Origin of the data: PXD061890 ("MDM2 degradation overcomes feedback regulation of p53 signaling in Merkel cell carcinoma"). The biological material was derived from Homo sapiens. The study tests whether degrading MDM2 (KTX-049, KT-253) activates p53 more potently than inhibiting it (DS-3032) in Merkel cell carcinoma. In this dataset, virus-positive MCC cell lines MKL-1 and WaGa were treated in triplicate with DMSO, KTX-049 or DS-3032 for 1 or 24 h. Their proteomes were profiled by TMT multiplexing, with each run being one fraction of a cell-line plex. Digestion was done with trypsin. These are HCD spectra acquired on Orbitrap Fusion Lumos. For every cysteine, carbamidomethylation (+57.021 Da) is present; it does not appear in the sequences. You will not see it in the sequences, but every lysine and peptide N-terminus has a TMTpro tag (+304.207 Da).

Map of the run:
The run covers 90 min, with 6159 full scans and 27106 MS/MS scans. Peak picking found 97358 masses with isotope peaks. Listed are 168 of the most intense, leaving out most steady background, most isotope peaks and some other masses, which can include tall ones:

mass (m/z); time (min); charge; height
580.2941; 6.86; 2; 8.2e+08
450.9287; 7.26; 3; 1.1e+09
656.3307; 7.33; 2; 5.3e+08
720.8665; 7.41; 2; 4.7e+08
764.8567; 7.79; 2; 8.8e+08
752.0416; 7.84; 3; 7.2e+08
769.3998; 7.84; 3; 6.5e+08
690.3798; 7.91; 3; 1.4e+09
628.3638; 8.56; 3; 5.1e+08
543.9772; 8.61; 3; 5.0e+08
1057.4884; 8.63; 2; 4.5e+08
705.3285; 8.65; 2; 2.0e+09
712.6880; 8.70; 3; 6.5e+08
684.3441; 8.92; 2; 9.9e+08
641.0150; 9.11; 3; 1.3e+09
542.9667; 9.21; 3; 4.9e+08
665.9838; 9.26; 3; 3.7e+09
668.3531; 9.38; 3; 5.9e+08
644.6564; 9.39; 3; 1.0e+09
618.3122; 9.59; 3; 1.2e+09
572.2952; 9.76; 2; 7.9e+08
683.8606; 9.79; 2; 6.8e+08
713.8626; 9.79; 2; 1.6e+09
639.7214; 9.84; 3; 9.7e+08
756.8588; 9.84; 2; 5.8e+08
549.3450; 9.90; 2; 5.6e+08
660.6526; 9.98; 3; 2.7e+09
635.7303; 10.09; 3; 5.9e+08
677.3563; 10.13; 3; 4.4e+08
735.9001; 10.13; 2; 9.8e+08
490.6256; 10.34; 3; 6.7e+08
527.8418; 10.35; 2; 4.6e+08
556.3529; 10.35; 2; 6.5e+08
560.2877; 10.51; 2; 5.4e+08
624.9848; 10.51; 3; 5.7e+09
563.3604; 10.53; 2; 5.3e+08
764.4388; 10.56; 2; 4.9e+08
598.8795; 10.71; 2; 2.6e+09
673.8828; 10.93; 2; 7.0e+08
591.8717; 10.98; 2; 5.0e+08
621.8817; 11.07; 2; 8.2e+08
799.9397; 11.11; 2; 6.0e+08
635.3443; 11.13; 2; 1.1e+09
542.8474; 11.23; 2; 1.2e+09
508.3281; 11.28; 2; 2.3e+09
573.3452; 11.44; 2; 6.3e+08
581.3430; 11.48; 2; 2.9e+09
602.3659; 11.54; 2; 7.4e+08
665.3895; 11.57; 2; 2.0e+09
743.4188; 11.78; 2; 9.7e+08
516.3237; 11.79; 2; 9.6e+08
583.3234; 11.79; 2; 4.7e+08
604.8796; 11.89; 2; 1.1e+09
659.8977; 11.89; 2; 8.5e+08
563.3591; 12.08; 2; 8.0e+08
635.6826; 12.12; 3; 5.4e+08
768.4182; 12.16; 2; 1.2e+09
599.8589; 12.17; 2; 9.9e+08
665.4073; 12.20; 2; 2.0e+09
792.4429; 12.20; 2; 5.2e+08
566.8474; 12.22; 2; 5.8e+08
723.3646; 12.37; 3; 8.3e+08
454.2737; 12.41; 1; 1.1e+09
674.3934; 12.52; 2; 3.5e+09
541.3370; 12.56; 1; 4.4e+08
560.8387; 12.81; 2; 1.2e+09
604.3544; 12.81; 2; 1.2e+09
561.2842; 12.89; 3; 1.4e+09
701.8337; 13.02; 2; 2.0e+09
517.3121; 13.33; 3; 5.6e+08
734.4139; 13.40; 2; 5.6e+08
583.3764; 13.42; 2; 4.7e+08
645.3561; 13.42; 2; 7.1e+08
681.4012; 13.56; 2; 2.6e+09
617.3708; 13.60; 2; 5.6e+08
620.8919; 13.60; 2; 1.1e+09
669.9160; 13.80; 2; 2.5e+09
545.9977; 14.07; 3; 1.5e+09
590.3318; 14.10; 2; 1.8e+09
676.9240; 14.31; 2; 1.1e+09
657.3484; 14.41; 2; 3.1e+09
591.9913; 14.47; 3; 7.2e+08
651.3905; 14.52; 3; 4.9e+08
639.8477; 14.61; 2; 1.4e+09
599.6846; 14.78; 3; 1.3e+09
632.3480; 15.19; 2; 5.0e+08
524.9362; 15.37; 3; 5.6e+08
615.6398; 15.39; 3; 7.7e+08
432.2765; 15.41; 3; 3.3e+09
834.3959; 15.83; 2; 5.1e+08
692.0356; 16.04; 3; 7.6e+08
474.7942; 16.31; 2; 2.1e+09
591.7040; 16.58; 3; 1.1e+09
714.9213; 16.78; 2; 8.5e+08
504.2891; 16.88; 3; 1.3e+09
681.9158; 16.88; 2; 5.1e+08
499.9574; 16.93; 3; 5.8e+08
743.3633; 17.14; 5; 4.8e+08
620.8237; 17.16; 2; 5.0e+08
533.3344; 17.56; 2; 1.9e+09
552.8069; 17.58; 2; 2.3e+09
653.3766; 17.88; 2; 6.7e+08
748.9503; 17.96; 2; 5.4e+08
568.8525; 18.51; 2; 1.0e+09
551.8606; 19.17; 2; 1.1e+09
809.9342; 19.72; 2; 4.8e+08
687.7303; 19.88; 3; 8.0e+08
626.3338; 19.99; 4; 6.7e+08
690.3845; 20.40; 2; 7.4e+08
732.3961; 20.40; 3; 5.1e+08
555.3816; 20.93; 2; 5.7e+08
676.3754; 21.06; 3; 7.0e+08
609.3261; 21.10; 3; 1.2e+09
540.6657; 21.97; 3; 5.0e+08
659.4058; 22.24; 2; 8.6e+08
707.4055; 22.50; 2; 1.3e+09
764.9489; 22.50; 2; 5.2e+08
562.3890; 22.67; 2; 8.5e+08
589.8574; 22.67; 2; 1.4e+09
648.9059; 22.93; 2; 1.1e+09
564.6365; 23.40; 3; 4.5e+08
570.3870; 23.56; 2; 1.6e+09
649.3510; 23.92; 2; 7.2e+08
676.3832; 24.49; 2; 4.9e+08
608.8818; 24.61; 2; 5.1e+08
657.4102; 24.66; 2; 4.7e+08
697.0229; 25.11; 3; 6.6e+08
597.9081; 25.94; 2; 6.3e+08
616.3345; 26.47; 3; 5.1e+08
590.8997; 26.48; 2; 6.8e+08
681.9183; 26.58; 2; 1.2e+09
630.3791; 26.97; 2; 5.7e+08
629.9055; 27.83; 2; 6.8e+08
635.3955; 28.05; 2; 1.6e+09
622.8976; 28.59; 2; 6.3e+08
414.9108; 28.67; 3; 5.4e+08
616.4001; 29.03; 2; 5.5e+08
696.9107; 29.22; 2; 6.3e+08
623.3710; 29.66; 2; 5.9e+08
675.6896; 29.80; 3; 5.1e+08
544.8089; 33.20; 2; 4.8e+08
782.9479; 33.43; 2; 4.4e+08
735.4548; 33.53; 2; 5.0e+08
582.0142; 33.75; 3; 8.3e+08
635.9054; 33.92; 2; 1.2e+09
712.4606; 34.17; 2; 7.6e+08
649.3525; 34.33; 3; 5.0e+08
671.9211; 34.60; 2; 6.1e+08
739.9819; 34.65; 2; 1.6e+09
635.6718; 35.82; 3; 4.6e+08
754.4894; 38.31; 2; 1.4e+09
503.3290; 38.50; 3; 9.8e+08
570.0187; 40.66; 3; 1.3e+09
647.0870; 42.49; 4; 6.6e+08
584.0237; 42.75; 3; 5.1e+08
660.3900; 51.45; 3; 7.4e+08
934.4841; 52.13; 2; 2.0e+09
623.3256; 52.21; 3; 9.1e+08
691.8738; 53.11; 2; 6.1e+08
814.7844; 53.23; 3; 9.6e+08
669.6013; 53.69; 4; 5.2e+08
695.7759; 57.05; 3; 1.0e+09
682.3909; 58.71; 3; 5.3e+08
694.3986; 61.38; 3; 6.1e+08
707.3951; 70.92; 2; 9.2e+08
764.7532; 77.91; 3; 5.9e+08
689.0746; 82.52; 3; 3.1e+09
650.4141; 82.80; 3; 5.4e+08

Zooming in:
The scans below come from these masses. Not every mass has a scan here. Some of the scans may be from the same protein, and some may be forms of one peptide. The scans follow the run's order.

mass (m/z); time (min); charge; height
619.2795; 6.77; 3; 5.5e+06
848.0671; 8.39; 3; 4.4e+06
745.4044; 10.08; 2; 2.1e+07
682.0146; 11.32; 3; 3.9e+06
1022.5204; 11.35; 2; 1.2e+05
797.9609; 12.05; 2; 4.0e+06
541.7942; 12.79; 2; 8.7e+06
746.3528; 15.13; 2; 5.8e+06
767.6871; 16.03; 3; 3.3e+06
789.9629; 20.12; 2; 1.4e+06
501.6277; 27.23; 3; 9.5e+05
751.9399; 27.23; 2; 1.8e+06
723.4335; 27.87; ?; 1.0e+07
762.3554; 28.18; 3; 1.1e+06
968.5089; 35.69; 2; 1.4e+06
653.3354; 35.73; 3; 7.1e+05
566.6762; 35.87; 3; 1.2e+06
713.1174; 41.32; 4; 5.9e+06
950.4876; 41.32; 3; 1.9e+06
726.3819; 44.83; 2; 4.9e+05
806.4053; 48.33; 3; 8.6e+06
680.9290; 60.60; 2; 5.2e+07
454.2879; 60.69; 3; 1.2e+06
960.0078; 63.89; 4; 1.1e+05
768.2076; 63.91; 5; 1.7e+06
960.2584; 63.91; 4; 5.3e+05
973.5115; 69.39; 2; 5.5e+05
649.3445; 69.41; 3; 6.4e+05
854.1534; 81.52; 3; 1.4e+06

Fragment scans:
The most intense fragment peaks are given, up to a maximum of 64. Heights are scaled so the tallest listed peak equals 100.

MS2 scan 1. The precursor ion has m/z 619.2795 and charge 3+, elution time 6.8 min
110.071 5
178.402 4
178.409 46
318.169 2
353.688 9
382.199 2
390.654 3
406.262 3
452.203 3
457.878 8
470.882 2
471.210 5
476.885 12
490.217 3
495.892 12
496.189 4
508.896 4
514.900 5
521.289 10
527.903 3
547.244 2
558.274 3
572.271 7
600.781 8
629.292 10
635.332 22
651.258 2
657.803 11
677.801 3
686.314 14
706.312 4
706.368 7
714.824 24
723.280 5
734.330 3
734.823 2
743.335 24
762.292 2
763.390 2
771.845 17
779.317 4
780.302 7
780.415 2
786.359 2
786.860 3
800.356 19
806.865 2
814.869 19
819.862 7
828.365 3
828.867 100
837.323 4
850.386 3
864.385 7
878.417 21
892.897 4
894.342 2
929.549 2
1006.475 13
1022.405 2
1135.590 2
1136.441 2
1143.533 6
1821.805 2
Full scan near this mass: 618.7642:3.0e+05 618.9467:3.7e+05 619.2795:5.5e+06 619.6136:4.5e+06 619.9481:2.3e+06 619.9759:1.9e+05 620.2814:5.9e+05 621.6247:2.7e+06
Best candidate: unknown

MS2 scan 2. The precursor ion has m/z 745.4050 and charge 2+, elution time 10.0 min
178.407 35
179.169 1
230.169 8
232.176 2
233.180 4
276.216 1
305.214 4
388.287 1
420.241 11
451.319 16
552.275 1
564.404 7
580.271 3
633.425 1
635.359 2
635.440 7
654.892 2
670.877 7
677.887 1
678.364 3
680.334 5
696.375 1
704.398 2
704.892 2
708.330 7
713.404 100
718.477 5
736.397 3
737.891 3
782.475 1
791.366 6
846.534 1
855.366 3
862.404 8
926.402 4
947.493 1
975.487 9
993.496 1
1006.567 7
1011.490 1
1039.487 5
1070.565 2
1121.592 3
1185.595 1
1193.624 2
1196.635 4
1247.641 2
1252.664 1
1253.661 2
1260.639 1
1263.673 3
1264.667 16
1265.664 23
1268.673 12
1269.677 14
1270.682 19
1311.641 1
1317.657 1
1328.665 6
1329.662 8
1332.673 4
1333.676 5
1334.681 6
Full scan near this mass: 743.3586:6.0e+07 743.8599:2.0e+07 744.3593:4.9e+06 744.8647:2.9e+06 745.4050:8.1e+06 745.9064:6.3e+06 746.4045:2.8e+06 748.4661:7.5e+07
Best candidate: DCQM[+15.9949]ALK (confident)
Protein: Mediator of RNA polymerase II transcription subunit 11 (MED11, Q9P086)
Ion assignments: y1 +K at 451.319; y2 +L at 564.404; y3 +A at 635.440; y4 +M[+15.9949] at 782.475; y6 +CQ at 1070.565; b1 +D at 420.241; b2 +C at 580.271; b3 +Q at 708.330; b4 +M[+15.9949] at 855.366; b5 +A at 926.402; b6 +L at 1039.487; y4-CH4SO at 718.477; y5-CH4SO at 846.534; y6-CH4SO at 1006.567; b4-CH4SO at 791.366; b5-CH4SO at 862.404; b6-CH4SO at 975.487; a2 at 552.275; a3 at 680.334; a6 at 1011.490; p-CH4SO²⁺ at 713.404; p-H2O²⁺ at 736.397; whole tag at 305.214

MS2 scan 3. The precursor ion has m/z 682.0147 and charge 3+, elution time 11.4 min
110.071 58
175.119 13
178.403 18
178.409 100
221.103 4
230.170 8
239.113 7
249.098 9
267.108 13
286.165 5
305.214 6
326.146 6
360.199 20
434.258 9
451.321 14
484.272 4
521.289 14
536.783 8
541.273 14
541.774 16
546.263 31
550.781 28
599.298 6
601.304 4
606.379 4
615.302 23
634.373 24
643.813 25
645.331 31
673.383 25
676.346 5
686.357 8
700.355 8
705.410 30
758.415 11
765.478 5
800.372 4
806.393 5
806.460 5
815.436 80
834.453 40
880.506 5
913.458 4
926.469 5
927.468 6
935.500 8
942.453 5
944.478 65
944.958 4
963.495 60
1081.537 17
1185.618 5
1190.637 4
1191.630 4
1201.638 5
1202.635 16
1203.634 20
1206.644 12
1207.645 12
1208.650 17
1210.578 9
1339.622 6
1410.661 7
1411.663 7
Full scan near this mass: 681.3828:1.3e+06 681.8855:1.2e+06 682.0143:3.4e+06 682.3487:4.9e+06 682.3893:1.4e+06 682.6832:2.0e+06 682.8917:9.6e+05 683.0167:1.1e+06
Best candidate: ESLAEEHEGLVGEGQR (confident)
Protein: Cleavage and polyadenylation specificity factor subunit 1 (CPSF1, Q10570)
Ion assignments: y1 +R at 175.119; y3 +GQ at 360.199; y5 +GE at 546.263; y6 +V at 645.331; y7 +L at 758.415; y8 +G at 815.436; y9 +E at 944.478; y10 +H at 1081.537; y10²⁺ at 541.273; y11 +E at 1210.578; y12 +E at 1339.622; y13 +A at 1410.661; b1 +E at 434.258; b2 +S at 521.289; b3 +L at 634.373; b4 +A at 705.410; b5 +E at 834.453; b6 +E at 963.495; b7²⁺ +H at 550.781; b8²⁺ +E at 615.302; b9²⁺ +G at 643.813; b10²⁺ +L at 700.355; y9-H2O at 926.469; b7-H2O²⁺ at 541.774; a3 at 606.379; a5 at 806.460; a6 at 935.500; int(EH-CO) at 239.113; int(EH-H2O) at 249.098; int(EH) at 267.108; imm(H) at 110.071; whole tag at 305.214; y9-H2O M+1 at 927.468; y13 M+1 at 1411.663

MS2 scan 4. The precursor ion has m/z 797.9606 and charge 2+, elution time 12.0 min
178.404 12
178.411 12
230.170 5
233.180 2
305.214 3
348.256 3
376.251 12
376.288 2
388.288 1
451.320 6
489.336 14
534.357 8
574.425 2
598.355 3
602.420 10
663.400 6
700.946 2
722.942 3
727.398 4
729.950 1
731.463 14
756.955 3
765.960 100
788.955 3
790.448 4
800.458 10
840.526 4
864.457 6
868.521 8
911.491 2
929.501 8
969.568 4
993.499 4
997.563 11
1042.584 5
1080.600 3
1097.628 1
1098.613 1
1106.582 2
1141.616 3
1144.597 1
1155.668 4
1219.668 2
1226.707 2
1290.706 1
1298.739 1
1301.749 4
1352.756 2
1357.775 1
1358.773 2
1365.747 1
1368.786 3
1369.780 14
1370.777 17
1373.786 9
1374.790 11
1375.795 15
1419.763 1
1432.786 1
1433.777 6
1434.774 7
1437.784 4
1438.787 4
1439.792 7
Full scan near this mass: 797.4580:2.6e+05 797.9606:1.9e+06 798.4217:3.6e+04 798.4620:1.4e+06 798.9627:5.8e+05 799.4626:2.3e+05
Best candidate: ALIEHEM[+15.9949]K (confident)
Protein: Acyl-protein thioesterase 2 (LYPLA2, O95372)
Ion assignments: y1 +K at 451.320; y2 +M[+15.9949] at 598.355; y3 +E at 727.398; y4 +H at 864.457; y5 +E at 993.499; y6 +I at 1106.582; y7 +L at 1219.668; b1 +A at 376.251; b2 +L at 489.336; b3 +I at 602.420; b4 +E at 731.463; b5 +H at 868.521; b6 +E at 997.563; b7 +M[+15.9949] at 1144.597; y2-CH4SO at 534.357; y3-CH4SO at 663.400; y4-CH4SO at 800.458; y5-CH4SO at 929.501; y6-CH4SO at 1042.584; y7-CH4SO at 1155.668; b7-CH4SO at 1080.600; a1 at 348.256; a3 at 574.425; a5 at 840.526; a6 at 969.568; p-CH4SO²⁺ at 765.960; p-H2O²⁺ at 788.955; whole tag at 305.214

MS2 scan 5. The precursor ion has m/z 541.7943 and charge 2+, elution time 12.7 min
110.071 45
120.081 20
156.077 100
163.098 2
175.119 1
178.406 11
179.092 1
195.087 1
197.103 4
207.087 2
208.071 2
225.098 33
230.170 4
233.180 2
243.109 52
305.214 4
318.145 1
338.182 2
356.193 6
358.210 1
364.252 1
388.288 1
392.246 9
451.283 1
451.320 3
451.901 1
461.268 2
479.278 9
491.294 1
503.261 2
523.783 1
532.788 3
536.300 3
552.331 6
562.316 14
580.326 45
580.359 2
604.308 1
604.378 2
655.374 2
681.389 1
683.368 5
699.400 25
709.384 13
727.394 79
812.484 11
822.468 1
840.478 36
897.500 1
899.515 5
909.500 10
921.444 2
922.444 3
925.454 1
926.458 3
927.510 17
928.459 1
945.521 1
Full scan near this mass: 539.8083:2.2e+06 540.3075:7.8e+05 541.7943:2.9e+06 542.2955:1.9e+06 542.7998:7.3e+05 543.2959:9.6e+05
Best candidate: SSTFLSH (confident)
Protein: Nucleoporin Nup43 (NUP43, Q8NFH3)
Ion assignments: y1 +H at 156.077; y2 +S at 243.109; y3 +L at 356.193; y4 +F at 503.261; y5 +T at 604.308; b1 +S at 392.246; b2 +S at 479.278; b3 +T at 580.326; b4 +F at 727.394; b5 +L at 840.478; b6 +S at 927.510; y2-H2O at 225.098; y3-H2O at 338.182; b2-H2O at 461.268; b3-H2O at 562.316; b4-H2O at 709.384; b5-H2O at 822.468; b6-H2O at 909.500; a1 at 364.252; a2 at 451.283; a3 at 552.331; a4 at 699.400; a5 at 812.484; a6 at 899.515; p-H2O²⁺ at 532.788; imm(H) at 110.071; imm(F) at 120.081; whole tag at 305.214

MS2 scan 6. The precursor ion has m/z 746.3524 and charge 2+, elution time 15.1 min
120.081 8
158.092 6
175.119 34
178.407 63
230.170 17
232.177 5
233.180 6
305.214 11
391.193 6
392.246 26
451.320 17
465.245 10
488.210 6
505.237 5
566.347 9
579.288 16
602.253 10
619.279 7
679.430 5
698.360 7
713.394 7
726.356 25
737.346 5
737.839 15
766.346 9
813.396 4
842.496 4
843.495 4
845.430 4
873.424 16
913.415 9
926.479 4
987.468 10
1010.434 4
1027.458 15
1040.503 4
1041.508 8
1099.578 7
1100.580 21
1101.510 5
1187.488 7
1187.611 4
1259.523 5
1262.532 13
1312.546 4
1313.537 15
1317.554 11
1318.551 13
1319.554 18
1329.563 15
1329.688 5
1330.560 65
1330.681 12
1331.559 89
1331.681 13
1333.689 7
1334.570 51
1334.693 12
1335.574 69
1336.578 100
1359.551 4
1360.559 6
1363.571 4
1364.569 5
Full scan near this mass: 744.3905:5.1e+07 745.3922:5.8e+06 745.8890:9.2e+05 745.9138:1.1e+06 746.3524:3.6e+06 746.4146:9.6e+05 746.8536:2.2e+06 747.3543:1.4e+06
Best candidate: CNFFNNSER (confident)
Protein: Cleavage and polyadenylation specificity factor subunit 1 (CPSF1, Q10570)
Ion assignments: y1 +R at 175.119; y3 +SE at 391.193; y4 +N at 505.237; y5 +N at 619.279; y6 +F at 766.346; y7 +F at 913.415; y8 +N at 1027.458; b1 +C at 465.245; b2 +N at 579.288; b3 +F at 726.356; b4 +F at 873.424; b5 +N at 987.468; b6 +N at 1101.510; y1-NH3 at 158.092; y4-NH3 at 488.210; y5-NH3 at 602.253; y8-NH3 at 1010.434; a3 at 698.360; a4 at 845.430; p-H2O²⁺ at 737.346; p-NH3²⁺ at 737.839; imm(F) at 120.081; whole tag at 305.214

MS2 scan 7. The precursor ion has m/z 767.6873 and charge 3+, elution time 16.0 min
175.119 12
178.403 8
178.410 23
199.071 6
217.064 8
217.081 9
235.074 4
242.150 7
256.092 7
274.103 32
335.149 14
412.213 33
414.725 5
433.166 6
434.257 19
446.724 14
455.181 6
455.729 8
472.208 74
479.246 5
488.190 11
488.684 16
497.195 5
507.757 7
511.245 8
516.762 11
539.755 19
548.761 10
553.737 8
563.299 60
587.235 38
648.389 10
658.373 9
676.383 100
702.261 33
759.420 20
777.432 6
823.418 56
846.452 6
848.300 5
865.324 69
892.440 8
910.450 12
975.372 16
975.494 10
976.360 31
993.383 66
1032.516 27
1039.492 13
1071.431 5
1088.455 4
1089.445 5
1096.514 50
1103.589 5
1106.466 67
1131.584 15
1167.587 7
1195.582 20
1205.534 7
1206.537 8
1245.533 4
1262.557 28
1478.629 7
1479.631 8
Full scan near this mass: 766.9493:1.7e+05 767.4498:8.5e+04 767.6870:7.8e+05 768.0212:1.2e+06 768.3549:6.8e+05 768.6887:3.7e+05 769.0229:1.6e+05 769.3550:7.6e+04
Best candidate: EELM[+15.9949]SEGVIQYDDHCR (confident)
Protein: Nucleosome-remodeling factor subunit BPTF (BPTF, Q12830)
Ion assignments: y1 +R at 175.119; y2 +C at 335.149; y3 +H at 472.208; y4 +D at 587.235; y5 +D at 702.261; y6 +Y at 865.324; y6²⁺ at 433.166; y7 +Q at 993.383; y7²⁺ at 497.195; y8 +I at 1106.466; y8²⁺ at 553.737; y9 +V at 1205.534; y10 +G at 1262.557; y12 +SE at 1478.629; b1 +E at 434.257; b2 +E at 563.299; b3 +L at 676.383; b4 +M[+15.9949] at 823.418; b5 +S at 910.450; b6 +E at 1039.492; b7 +G at 1096.514; b8 +V at 1195.582; y3-NH3 at 455.181; y6-NH3 at 848.300; y7-H2O at 975.372; y7-NH3 at 976.360; y7-H2O²⁺ at 488.190; y7-NH3²⁺ at 488.684; y8-H2O at 1088.455; y8-NH3 at 1089.445; y10-NH3 at 1245.533; b3-H2O at 658.373; b4-CH4SO at 759.420; b5-CH4SO at 846.452; b5-H2O at 892.440; b6-CH4SO at 975.494; b7-CH4SO at 1032.516; b8-CH4SO at 1131.584; a3 at 648.389; a8 at 1167.587; int(SE-H2O) at 199.071; int(M[+15.9949]S-H2O) at 217.064; int(SE) at 217.081; int(M[+15.9949]S) at 235.074; int(IQ) at 242.150; int(SEG-H2O) at 256.092; int(SEG) at 274.103; y9 M+1 at 1206.537; y12 M+1 at 1479.631

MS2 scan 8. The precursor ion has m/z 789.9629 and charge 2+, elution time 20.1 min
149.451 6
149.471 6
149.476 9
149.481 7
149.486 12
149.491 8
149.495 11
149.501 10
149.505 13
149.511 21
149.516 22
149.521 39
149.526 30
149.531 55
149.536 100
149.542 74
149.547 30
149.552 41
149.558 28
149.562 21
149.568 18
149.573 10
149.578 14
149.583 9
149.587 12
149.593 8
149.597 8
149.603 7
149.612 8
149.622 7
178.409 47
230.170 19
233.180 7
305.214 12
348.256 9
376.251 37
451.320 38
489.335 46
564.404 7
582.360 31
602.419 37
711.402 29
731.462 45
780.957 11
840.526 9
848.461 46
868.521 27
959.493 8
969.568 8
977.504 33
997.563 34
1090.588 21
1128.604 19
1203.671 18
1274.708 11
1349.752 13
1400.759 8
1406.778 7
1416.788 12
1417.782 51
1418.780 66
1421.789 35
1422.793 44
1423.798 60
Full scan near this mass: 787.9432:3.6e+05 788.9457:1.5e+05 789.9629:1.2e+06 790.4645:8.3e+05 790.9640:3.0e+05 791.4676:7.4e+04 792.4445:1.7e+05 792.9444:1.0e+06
Compared with scan 4, this peptide measures about 16.00 Da lighter. Shared peaks include that scan's b1, b2, b3, b4, b5, b6 and y1. Shifted by that mass: that scan's b7 to 1128.604, y2 to 582.360, y3 to 711.402, y4 to 848.461, y5 to 977.504.
Best candidate: ALIEHEMK (confident)
Protein: Acyl-protein thioesterase 2 (LYPLA2, O95372)
Ion assignments: y1 +K at 451.320; y2 +M at 582.360; y3 +E at 711.402; y4 +H at 848.461; y5 +E at 977.504; y6 +I at 1090.588; y7 +L at 1203.671; b1 +A at 376.251; b2 +L at 489.335; b3 +I at 602.419; b4 +E at 731.462; b5 +H at 868.521; b6 +E at 997.563; b7 +M at 1128.604; y5-H2O at 959.493; a1 at 348.256; a5 at 840.526; a6 at 969.568; p-H2O²⁺ at 780.957; whole tag at 305.214

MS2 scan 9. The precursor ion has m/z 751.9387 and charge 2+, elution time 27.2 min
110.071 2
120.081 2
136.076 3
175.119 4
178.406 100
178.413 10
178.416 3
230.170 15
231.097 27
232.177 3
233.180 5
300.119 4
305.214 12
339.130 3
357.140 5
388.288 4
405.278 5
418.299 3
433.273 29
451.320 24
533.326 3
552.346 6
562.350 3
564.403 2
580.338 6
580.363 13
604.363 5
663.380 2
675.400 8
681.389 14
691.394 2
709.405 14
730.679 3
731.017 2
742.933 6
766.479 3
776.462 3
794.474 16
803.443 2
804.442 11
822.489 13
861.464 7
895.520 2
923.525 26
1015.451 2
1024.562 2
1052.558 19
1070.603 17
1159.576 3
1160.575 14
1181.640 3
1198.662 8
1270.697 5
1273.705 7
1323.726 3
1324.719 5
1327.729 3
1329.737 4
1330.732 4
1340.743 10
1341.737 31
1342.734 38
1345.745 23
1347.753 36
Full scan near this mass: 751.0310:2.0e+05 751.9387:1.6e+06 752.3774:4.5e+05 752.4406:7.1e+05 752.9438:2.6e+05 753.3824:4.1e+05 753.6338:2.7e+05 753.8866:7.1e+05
Best candidate: QFTLEEK (confident)
Protein: Nucleosome-remodeling factor subunit BPTF (BPTF, Q12830)
Ion assignments: y1 +K at 451.320; y2 +E at 580.363; y3 +E at 709.405; y4 +L at 822.489; y6 +FT at 1070.603; b1 +Q at 433.273; b2 +F at 580.338; b3 +T at 681.389; b4 +L at 794.474; b6 +EE at 1052.558; y2-H2O at 562.350; y3-H2O at 691.394; b3-H2O at 663.380; b4-H2O at 776.462; a1 at 405.278; a2 at 552.346; a4 at 766.479; a6 at 1024.562; p-H2O²⁺ at 742.933; imm(F) at 120.081; whole tag at 305.214
Looks chimeric with: IDAAEGPSDIPD, 2+, precursor 752.38. Ions: y2 at 231.097; b2 at 533.326; b3 at 604.363; b4 at 675.400; b5 at 804.442; b6 at 861.464; b9 at 1160.575

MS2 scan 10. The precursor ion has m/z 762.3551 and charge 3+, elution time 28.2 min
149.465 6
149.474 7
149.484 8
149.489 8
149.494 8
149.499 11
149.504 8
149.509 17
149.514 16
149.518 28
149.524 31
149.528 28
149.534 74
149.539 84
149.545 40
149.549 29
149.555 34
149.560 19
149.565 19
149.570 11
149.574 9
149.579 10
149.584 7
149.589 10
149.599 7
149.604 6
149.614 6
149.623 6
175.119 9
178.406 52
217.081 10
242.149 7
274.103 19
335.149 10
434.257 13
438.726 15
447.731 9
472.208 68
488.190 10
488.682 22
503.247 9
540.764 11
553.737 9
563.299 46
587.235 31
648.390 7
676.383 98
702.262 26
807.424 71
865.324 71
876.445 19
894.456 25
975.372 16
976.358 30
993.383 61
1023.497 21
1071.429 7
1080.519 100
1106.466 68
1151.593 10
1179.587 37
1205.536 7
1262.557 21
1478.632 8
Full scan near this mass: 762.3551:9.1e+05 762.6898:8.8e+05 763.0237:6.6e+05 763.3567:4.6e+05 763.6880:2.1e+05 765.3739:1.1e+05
Against scan 7, the neutral mass is about 16.00 Da lighter. Recurring here: that scan's y5, y6, y7, y8, y8²⁺, y9, y10 and y12. Shifted by that mass: scan 7's b4 to 807.424, b5 to 894.456, b6 to 1023.497, b7 to 1080.519, b8 to 1179.587.
Best candidate: EELMSEGVIQYDDHCR (confident)
Protein: Nucleosome-remodeling factor subunit BPTF (BPTF, Q12830)
Ion assignments: y1 +R at 175.119; y2 +C at 335.149; y3 +H at 472.208; y4 +D at 587.235; y5 +D at 702.262; y6 +Y at 865.324; y7 +Q at 993.383; y8 +I at 1106.466; y8²⁺ at 553.737; y9 +V at 1205.536; y10 +G at 1262.557; y12 +SE at 1478.632; b1 +E at 434.257; b2 +E at 563.299; b3 +L at 676.383; b4 +M at 807.424; b5 +S at 894.456; b6 +E at 1023.497; b7 +G at 1080.519; b8 +V at 1179.587; y7-H2O at 975.372; y7-NH3 at 976.358; y7-H2O²⁺ at 488.190; y7-NH3²⁺ at 488.682; b5-H2O at 876.445; a3 at 648.390; a8 at 1151.593; int(SE) at 217.081; int(IQ) at 242.149; int(SEG) at 274.103

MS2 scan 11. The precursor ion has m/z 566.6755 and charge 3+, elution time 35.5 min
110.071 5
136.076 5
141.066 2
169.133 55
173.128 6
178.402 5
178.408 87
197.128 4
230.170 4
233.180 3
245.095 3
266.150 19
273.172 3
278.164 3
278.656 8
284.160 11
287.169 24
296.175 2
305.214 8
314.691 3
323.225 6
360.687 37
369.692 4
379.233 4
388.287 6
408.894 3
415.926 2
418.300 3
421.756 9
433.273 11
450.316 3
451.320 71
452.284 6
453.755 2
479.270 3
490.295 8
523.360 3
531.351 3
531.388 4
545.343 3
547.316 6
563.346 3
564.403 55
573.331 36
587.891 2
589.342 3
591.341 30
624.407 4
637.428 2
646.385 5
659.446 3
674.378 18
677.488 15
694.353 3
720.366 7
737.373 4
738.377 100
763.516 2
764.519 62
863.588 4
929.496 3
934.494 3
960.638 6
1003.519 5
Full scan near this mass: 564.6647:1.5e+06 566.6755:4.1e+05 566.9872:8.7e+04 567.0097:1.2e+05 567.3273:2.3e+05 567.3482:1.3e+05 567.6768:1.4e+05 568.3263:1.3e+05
Best candidate: QGTM[+15.9949]PVSLLK (confident)
Protein: Nucleoporin Nup43 (NUP43, Q8NFH3)
Ion assignments: y1 +K at 451.320; y2 +L at 564.403; y3 +L at 677.488; y4 +S at 764.519; y5 +V at 863.588; y6 +P at 960.638; b1 +Q at 433.273; b2 +G at 490.295; b3 +T at 591.341; b4 +M[+15.9949] at 738.377; b6 +PV at 934.494; b3-H2O at 573.331; b4-CH4SO at 674.378; b4-H2O at 720.366; b7-H2O at 1003.519; a3 at 563.346; p-CH4SO³⁺ at 545.343; int(PV-CO) at 169.133; int(PV) at 197.128; int(M[+15.9949]P) at 245.095; int(PVS-H2O) at 266.150; int(PVS) at 284.160; whole tag at 305.214

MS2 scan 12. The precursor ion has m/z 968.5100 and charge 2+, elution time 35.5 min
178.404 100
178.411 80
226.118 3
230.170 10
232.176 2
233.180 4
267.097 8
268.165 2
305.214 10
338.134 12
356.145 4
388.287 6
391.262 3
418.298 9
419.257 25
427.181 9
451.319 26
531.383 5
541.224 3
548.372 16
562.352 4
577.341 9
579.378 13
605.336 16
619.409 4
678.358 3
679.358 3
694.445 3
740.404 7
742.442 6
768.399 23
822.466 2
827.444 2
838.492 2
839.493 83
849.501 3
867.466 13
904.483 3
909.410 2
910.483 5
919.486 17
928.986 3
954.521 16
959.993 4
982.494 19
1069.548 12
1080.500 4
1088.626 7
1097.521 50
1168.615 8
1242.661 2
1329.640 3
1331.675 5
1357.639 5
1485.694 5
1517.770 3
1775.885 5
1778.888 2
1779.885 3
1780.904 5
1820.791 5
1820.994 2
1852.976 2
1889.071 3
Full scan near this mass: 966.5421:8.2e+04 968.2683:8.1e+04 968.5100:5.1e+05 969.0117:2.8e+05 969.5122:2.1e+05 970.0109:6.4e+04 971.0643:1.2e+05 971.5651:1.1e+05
Best candidate: NWYVDDPYQK (confident)
Protein: Large ribosomal subunit protein bL35m (MRPL35, Q9NZE8)
Ion assignments: y1 +K at 451.319; y2 +Q at 579.378; y3 +Y at 742.442; y4 +P at 839.493; y5 +D at 954.521; y6 +D at 1069.548; y7 +V at 1168.615; y8 +Y at 1331.675; y9 +W at 1517.770; b1 +N at 419.257; b2 +W at 605.336; b3 +Y at 768.399; b4 +V at 867.466; b5 +D at 982.494; b6 +D at 1097.521; b8 +PY at 1357.639; b9 +Q at 1485.694; y2-NH3 at 562.352; y4-NH3 at 822.466; b6-NH3 at 1080.500; a1 at 391.262; a2 at 577.341; a3 at 740.404; a8 at 1329.640; p-NH3²⁺ at 959.993; int(VDDP) at 427.181; whole tag at 305.214

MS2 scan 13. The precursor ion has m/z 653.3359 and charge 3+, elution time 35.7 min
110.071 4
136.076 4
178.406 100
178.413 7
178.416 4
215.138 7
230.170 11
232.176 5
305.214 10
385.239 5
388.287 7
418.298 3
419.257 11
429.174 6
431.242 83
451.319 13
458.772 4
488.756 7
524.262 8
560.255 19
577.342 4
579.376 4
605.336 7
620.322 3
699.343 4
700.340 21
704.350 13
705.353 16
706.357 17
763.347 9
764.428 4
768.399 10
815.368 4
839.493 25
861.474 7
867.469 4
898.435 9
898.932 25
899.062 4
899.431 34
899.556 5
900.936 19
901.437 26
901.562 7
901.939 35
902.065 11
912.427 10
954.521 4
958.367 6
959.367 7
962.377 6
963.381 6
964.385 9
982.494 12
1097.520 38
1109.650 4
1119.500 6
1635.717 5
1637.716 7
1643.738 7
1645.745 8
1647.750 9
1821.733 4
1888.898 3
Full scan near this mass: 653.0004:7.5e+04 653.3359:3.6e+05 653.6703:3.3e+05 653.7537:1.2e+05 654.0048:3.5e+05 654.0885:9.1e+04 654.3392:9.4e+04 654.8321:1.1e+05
Best candidate: unknown

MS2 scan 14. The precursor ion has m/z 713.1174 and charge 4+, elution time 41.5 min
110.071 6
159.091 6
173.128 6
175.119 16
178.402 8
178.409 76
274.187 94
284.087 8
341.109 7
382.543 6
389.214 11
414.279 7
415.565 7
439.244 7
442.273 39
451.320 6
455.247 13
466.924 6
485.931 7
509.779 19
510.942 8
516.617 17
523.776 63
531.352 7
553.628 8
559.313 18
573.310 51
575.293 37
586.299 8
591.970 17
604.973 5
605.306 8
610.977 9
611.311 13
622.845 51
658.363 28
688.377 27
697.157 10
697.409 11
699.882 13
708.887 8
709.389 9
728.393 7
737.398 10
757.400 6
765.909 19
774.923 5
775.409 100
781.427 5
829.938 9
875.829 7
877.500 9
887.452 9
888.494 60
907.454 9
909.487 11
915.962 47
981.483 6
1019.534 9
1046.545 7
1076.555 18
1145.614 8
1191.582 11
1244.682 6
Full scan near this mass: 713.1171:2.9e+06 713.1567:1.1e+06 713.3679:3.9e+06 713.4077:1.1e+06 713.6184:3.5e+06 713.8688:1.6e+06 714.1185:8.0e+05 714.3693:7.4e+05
Best candidate: HPNQQHVVATGGQDGMLSIWDVR (confident)
Protein: Nucleoporin Nup43 (NUP43, Q8NFH3)
Ion assignments: y1 +R at 175.119; y2 +V at 274.187; y3 +D at 389.214; y4 +W at 575.293; y5 +I at 688.377; y6 +S at 775.409; y7 +L at 888.494; y8 +M at 1019.534; y9 +G at 1076.555; y10 +D at 1191.582; b1 +H at 442.273; b4 +PNQ at 781.427; b5 +Q at 909.487; b5²⁺ at 455.247; b6 +H at 1046.545; b6²⁺ at 523.776; b7 +V at 1145.614; b7²⁺ at 573.310; b7³⁺ at 382.543; b8 +V at 1244.682; b8²⁺ at 622.845; b8³⁺ at 415.565; b9²⁺ +A at 658.363; b9³⁺ at 439.244; b10²⁺ +T at 708.887; b11²⁺ +G at 737.398; b12²⁺ +G at 765.909; b12³⁺ at 510.942; b13²⁺ +Q at 829.938; b13³⁺ at 553.628; b14²⁺ +D at 887.452; b14³⁺ at 591.970; b15²⁺ +G at 915.962; b15³⁺ at 610.977; b16²⁺ +M at 981.483; y6-H2O at 757.400; b10-H2O²⁺ at 699.882; b11-H2O²⁺ at 728.393; b15-NH3²⁺ at 907.454; a1 at 414.279; imm(H) at 110.071; imm(W) at 159.091; b15³⁺ M+1 at 611.311; b10²⁺ M+1 at 709.389

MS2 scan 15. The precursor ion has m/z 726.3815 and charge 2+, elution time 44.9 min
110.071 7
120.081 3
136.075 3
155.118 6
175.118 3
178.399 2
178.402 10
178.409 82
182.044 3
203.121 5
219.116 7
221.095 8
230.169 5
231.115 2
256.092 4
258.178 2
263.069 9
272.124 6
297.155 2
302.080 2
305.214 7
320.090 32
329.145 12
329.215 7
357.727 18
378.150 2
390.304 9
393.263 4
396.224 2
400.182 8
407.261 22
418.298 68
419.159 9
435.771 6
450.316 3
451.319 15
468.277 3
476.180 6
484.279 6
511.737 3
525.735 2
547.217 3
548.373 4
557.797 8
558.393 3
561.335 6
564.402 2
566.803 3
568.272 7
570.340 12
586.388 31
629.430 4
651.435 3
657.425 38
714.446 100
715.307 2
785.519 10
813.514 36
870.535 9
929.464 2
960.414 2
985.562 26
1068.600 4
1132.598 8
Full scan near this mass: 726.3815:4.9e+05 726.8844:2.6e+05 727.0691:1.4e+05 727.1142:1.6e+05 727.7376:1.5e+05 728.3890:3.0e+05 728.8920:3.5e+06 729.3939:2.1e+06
Best candidate: LPAAGVGDM[+15.9949]VMA (confident)
Protein: Large ribosomal subunit protein uL14 (RPL23, P62829)
Ion assignments: y2 +MA at 221.095; b1 +L at 418.298; b3 +PA at 586.388; b4 +A at 657.425; b5 +G at 714.446; b6 +V at 813.514; b7 +G at 870.535; b8 +D at 985.562; b9 +M[+15.9949] at 1132.598; b9-CH4SO at 1068.600; a1 at 390.304; a3 at 558.393; a4 at 629.430; a6 at 785.519; int(VM-CO) at 203.121; int(VM) at 231.115; int(DM[+15.9949]) at 263.069; int(VGD) at 272.124; int(PAAG) at 297.155; int(GDM[+15.9949]) at 320.090; int(GVGD) at 329.145; int(M[+15.9949]VM) at 378.150; int(PAAGV) at 396.224; int(VGDM[+15.9949]) at 419.159; whole tag at 305.214

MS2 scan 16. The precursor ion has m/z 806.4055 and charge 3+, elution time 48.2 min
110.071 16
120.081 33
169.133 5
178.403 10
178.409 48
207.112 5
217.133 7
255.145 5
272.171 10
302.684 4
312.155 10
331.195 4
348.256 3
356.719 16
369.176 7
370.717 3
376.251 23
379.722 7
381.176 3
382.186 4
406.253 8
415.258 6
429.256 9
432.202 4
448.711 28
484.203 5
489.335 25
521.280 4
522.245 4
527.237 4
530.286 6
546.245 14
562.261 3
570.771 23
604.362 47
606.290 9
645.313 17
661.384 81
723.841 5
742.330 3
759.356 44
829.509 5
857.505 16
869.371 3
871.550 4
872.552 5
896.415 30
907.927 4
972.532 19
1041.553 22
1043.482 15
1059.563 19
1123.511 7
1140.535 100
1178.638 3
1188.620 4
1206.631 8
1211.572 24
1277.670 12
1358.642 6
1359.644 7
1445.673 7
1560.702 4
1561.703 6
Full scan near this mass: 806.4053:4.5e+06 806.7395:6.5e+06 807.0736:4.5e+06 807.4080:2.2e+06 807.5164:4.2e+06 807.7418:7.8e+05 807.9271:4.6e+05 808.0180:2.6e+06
Best candidate: AIDGPVDSFAPFHNVNCPR (confident)
Protein: Cleavage and polyadenylation specificity factor subunit 1 (CPSF1, Q10570)
Ion assignments: y2 +PR at 272.171; y3 +C at 432.202; y4 +N at 546.245; y5 +V at 645.313; y6 +N at 759.356; y7 +H at 896.415; y7²⁺ at 448.711; y8 +F at 1043.482; y8²⁺ at 522.245; y9 +P at 1140.535; y9²⁺ at 570.771; y10 +A at 1211.572; y10²⁺ at 606.290; y11 +F at 1358.642; y12 +S at 1445.673; y13 +D at 1560.702; b1 +A at 376.251; b2 +I at 489.335; b3 +D at 604.362; b4 +G at 661.384; b6 +PV at 857.505; b7 +D at 972.532; b8 +S at 1059.563; b9 +F at 1206.631; b10 +A at 1277.670; y2-NH3 at 255.145; y6-NH3 at 742.330; y9-NH3 at 1123.511; y9-NH3²⁺ at 562.261; b8-H2O at 1041.553; b9-H2O at 1188.620; a1 at 348.256; a6 at 829.509; a9 at 1178.638; int(PVD) at 312.155; int(DGPV) at 369.176; int(PFH) at 382.186; imm(H) at 110.071; imm(F) at 120.081; y11 M+1 at 1359.644; y13 M+1 at 1561.703

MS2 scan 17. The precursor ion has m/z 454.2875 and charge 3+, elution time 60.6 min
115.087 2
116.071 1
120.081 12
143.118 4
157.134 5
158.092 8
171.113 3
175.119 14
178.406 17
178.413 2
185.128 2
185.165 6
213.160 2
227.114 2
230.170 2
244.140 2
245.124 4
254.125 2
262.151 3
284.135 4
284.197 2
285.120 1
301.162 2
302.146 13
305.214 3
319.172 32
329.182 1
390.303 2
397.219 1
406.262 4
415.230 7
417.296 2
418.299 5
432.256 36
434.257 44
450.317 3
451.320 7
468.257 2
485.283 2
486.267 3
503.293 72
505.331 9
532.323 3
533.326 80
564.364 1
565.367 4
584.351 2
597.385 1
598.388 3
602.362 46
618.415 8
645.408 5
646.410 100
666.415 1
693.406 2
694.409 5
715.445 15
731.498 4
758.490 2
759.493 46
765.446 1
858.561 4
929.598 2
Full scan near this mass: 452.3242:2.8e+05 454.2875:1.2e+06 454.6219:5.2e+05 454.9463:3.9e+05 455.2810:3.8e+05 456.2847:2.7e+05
Best candidate: EVLLVALGSR (confident)
Protein: Cleavage and polyadenylation specificity factor subunit 1 (CPSF1, Q10570)
Ion assignments: y1 +R at 175.119; y2 +S at 262.151; y3 +G at 319.172; y4 +L at 432.256; y5 +A at 503.293; y6 +V at 602.362; y7 +L at 715.445; b1 +E at 434.257; b2 +V at 533.326; b3 +L at 646.410; b4 +L at 759.493; b5 +V at 858.561; b6 +A at 929.598; y1-NH3 at 158.092; y2-H2O at 244.140; y2-NH3 at 245.124; y3-H2O at 301.162; y3-NH3 at 302.146; y4-NH3 at 415.230; y5-H2O at 485.283; y5-NH3 at 486.267; y6-H2O at 584.351; a1 at 406.262; a2 at 505.331; a3 at 618.415; a4 at 731.498; int(VA-CO) at 143.118; int(AL-CO) at 157.134; int(VA) at 171.113; int(AL) at 185.128; int(VL-CO) at 185.165; int(VL) at 213.160; int(LVA) at 284.197; int(ALGS) at 329.182; whole tag at 305.214

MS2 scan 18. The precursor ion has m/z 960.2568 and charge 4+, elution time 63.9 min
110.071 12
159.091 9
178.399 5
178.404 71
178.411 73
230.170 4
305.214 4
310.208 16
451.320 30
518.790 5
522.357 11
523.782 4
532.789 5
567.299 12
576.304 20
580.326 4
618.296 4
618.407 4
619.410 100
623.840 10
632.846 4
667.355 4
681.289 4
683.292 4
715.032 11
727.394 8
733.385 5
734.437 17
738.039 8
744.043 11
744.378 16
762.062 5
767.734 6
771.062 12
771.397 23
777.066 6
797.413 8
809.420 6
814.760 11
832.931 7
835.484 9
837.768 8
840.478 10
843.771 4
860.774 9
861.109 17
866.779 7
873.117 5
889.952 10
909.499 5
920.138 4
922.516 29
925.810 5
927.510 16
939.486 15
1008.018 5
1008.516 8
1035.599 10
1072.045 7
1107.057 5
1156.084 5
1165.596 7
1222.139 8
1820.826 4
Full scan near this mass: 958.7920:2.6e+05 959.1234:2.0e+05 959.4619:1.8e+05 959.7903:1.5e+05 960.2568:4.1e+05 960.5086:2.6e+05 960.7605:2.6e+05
Best candidate: SSTFLSHSISNQANVHQSVISSWLSTDPAK selected as M+1 (confident)
Protein: Nucleoporin Nup43 (NUP43, Q8NFH3)
Ion assignments: y1 +K at 451.320; y2 +A at 522.357; y3 +P at 619.410; y3²⁺ at 310.208; y4 +D at 734.437; y5 +T at 835.484; y6 +S at 922.516; y7 +L at 1035.599; b3 +SST at 580.326; b4 +F at 727.394; b5 +L at 840.478; b6 +S at 927.510; b7²⁺ +H at 532.789; b8²⁺ +S at 576.304; b9²⁺ +I at 632.846; b11²⁺ +SN at 733.385; b12²⁺ +Q at 797.413; b13²⁺ +A at 832.931; b14²⁺ +N at 889.952; b15²⁺ +V at 939.486; b16²⁺ +H at 1008.018; b17²⁺ +Q at 1072.045; b17³⁺ at 715.032; b18³⁺ +S at 744.043; b19³⁺ +V at 777.066; b20³⁺ +I at 814.760; b21³⁺ +S at 843.771; b6-H2O at 909.499; b7-H2O²⁺ at 523.782; b8-H2O²⁺ at 567.299; b9-H2O²⁺ at 623.840; b10-H2O²⁺ at 667.355; b18-NH3²⁺ at 1107.057; b19-H2O²⁺ at 1156.084; imm(H) at 110.071; imm(W) at 159.091; whole tag at 305.214; b18³⁺ M+1 at 744.378; b16²⁺ M+1 at 1008.516

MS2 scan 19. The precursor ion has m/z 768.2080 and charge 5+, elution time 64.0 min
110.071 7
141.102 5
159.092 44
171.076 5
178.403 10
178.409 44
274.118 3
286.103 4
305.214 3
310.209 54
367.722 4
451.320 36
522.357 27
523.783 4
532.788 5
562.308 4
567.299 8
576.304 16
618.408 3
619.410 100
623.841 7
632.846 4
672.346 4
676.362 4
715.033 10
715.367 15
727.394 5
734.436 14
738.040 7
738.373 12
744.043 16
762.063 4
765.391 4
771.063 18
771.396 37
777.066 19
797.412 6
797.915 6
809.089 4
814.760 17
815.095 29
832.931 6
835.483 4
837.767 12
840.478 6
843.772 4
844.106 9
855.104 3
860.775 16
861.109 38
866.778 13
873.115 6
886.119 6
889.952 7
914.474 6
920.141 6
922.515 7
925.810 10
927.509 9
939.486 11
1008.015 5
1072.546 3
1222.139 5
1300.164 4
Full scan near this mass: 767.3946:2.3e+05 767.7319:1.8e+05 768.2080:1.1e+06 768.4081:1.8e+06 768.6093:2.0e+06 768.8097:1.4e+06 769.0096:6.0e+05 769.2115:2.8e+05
Relative to scan 5, this peptide measures about 2754.43 Da heavier. Shared peaks include that scan's b4, b5 and b6.
Best candidate: SSTFLSHSISNQANVHQSVISSWLSTDPAK (confident)
Protein: Nucleoporin Nup43 (NUP43, Q8NFH3)
Ion assignments: y1 +K at 451.320; y2 +A at 522.357; y3 +P at 619.410; y3²⁺ at 310.209; y4 +D at 734.436; y4²⁺ at 367.722; y5 +T at 835.483; y6 +S at 922.515; b4 at 727.394; b5 +L at 840.478; b6 +S at 927.509; b7²⁺ +H at 532.788; b8²⁺ +S at 576.304; b9²⁺ +I at 632.846; b10²⁺ +S at 676.362; b12²⁺ +NQ at 797.412; b13²⁺ +A at 832.931; b14²⁺ +N at 889.952; b15²⁺ +V at 939.486; b16²⁺ +H at 1008.015; b16³⁺ at 672.346; b17³⁺ +Q at 715.033; b18³⁺ +S at 744.043; b19³⁺ +V at 777.066; b20³⁺ +I at 814.760; b21³⁺ +S at 843.772; b7-H2O²⁺ at 523.783; b8-H2O²⁺ at 567.299; b9-H2O²⁺ at 623.841; b22-NH3²⁺ at 1300.164; int(SW) at 274.118; imm(H) at 110.071; imm(W) at 159.092; whole tag at 305.214; b17³⁺ M+1 at 715.367; b12²⁺ M+1 at 797.915; b20³⁺ M+1 at 815.095; b21³⁺ M+1 at 844.106

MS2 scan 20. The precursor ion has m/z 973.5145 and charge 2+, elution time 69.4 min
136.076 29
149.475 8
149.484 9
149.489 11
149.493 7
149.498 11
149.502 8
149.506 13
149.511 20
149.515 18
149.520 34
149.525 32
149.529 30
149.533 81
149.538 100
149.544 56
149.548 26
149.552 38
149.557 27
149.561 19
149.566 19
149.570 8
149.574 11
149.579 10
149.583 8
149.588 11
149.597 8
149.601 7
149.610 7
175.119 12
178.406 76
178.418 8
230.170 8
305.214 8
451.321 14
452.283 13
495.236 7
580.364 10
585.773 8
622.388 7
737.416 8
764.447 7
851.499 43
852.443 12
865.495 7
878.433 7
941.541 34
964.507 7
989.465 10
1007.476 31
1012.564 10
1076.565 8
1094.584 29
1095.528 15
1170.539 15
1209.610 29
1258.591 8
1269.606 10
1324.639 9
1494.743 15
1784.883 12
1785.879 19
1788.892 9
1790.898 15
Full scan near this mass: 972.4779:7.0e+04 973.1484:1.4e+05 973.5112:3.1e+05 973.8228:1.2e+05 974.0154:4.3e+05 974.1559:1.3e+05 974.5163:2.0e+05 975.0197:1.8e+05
Best candidate: FGIDDQDYLVSLTR (confident)
Protein: Phosphatidylinositol 5-phosphate 4-kinase type-2 gamma (PIP4K2C, Q8TBX8)
Ion assignments: y1 +R at 175.119; y7 at 851.499; y9 +QD at 1094.584; y10 +D at 1209.610; y11 +D at 1324.639; y13 +GI at 1494.743; b1 +F at 452.283; b3 +GI at 622.388; b4 +D at 737.416; b5 +D at 852.443; b7 +QD at 1095.528; b8 +Y at 1258.591; y9-H2O at 1076.565; p-H2O²⁺ at 964.507; imm(Y) at 136.076; whole tag at 305.214

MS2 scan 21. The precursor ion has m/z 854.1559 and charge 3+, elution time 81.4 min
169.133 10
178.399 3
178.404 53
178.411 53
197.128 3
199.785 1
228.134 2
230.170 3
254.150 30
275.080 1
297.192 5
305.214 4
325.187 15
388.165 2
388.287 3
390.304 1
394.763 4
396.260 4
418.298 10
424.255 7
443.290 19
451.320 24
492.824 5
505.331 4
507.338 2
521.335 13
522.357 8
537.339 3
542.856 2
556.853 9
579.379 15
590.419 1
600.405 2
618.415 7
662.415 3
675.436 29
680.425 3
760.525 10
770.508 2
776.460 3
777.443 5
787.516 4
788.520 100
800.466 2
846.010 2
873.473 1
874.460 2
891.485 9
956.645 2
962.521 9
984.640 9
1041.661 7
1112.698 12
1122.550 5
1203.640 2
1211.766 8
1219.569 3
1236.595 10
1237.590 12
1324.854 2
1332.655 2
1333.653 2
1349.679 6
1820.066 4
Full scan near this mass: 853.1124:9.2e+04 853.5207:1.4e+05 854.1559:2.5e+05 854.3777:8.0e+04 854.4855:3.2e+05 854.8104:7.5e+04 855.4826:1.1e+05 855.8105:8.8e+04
Best candidate: ISLGLPVGAVINCAD[-18.0106]NTGAK (likely); alternatively ISLGLPVGAVINCADNT[-18.0106]GAK (unlikely)
These differ only in where the modification sits.
Protein: Large ribosomal subunit protein uL14 (RPL23, P62829)
Ion assignments, assuming the first: y1 +K at 451.320; y2 +A at 522.357; y3 +G at 579.379; y4 +T at 680.425; y6 +D[-18.0106]N at 891.485; y7 +A at 962.521; y8 +C at 1122.550; y9 +N at 1236.595; y10 +I at 1349.679; b1 +I at 418.298; b2 +S at 505.331; b3 +L at 618.415; b4 +G at 675.436; b5 +L at 788.520; b7 +PV at 984.640; b8 +G at 1041.661; b9 +A at 1112.698; b10 +V at 1211.766; b11 +I at 1324.854; y4-H2O at 662.415; y5-H2O at 776.460; y5-NH3 at 777.443; y6-H2O at 873.473; y6-NH3 at 874.460; y9-NH3 at 1219.569; y10-NH3 at 1332.655; b3-H2O at 600.405; b5-H2O at 770.508; a1 at 390.304; a3 at 590.419; a5 at 760.525; a7 at 956.645; int(PV-CO) at 169.133; int(PV) at 197.128; int(IN) at 228.134; int(PVG) at 254.150; int(NC) at 275.080; int(PVGA) at 325.187; int(INC) at 388.165; int(PVGAV) at 424.255; int(PVGAVI) at 537.339; whole tag at 305.214; y9 M+1 at 1237.590; y10-NH3 M+1 at 1333.653

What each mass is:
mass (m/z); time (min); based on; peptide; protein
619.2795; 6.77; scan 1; unassigned; -
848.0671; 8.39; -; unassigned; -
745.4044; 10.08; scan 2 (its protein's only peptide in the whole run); DCQM[+15.9949]ALK; MED11 (rests on one peptide)
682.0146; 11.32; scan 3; ESLAEEHEGLVGEGQR; CPSF1
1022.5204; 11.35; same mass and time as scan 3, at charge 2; ESLAEEHEGLVGEGQR; CPSF1
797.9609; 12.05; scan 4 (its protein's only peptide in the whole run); ALIEHEM[+15.9949]K; LYPLA2 (rests on one peptide)
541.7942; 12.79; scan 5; SSTFLSH; NUP43
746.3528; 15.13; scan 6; CNFFNNSER; CPSF1
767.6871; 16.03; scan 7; EELM[+15.9949]SEGVIQYDDHCR; BPTF
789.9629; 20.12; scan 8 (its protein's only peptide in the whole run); ALIEHEMK; LYPLA2 (rests on one peptide)
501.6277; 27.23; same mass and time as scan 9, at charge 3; QFTLEEK; BPTF
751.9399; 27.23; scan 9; QFTLEEK; BPTF
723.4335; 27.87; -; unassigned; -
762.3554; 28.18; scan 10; EELMSEGVIQYDDHCR; BPTF
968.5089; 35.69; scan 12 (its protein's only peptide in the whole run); NWYVDDPYQK; MRPL35 (rests on one peptide)
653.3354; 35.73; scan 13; unassigned; -
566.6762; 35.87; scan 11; QGTM[+15.9949]PVSLLK; NUP43
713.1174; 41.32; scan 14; HPNQQHVVATGGQDGMLSIWDVR; NUP43
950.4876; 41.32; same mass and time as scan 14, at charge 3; HPNQQHVVATGGQDGMLSIWDVR; NUP43
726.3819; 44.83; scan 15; LPAAGVGDM[+15.9949]VMA; RPL23
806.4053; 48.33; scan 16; AIDGPVDSFAPFHNVNCPR; CPSF1
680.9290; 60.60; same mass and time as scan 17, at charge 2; EVLLVALGSR; CPSF1
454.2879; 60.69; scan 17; EVLLVALGSR; CPSF1
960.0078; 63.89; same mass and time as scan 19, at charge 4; SSTFLSHSISNQANVHQSVISSWLSTDPAK; NUP43
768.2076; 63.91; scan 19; SSTFLSHSISNQANVHQSVISSWLSTDPAK; NUP43
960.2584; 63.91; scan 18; SSTFLSHSISNQANVHQSVISSWLSTDPAK selected as M+1; NUP43
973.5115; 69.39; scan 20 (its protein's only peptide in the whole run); FGIDDQDYLVSLTR; PIP4K2C (rests on one peptide)
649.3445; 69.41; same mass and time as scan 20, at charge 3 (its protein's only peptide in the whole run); FGIDDQDYLVSLTR; PIP4K2C (rests on one peptide)
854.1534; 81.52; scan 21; ISLGLPVGAVINCAD[-18.0106]NTGAK (site uncertain); RPL23

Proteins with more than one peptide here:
- Scans 3, 6, 16 and 17: 4 peptides of Cleavage and polyadenylation specificity factor subunit 1 (CPSF1, Q10570). These scans cover residues 20-28, 167-182, 848-857 and 967-985 of its 1443 residues.
- Scans 5, 11, 14, 18 and 19: 4 peptides of Nucleoporin Nup43 (NUP43, Q8NFH3). These scans cover residues 226-258 and 308-337 of its 380 residues.
- Scans 7, 9 and 10: 2 peptides of Nucleosome-remodeling factor subunit BPTF (BPTF, Q12830). These scans cover residues 379-394 and 1196-1202 of its 3046 residues.
- Scans 15 and 21: 2 peptides of Large ribosomal subunit protein uL14 (RPL23, P62829). These scans cover residues 16-35 and 52-63 of its 140 residues.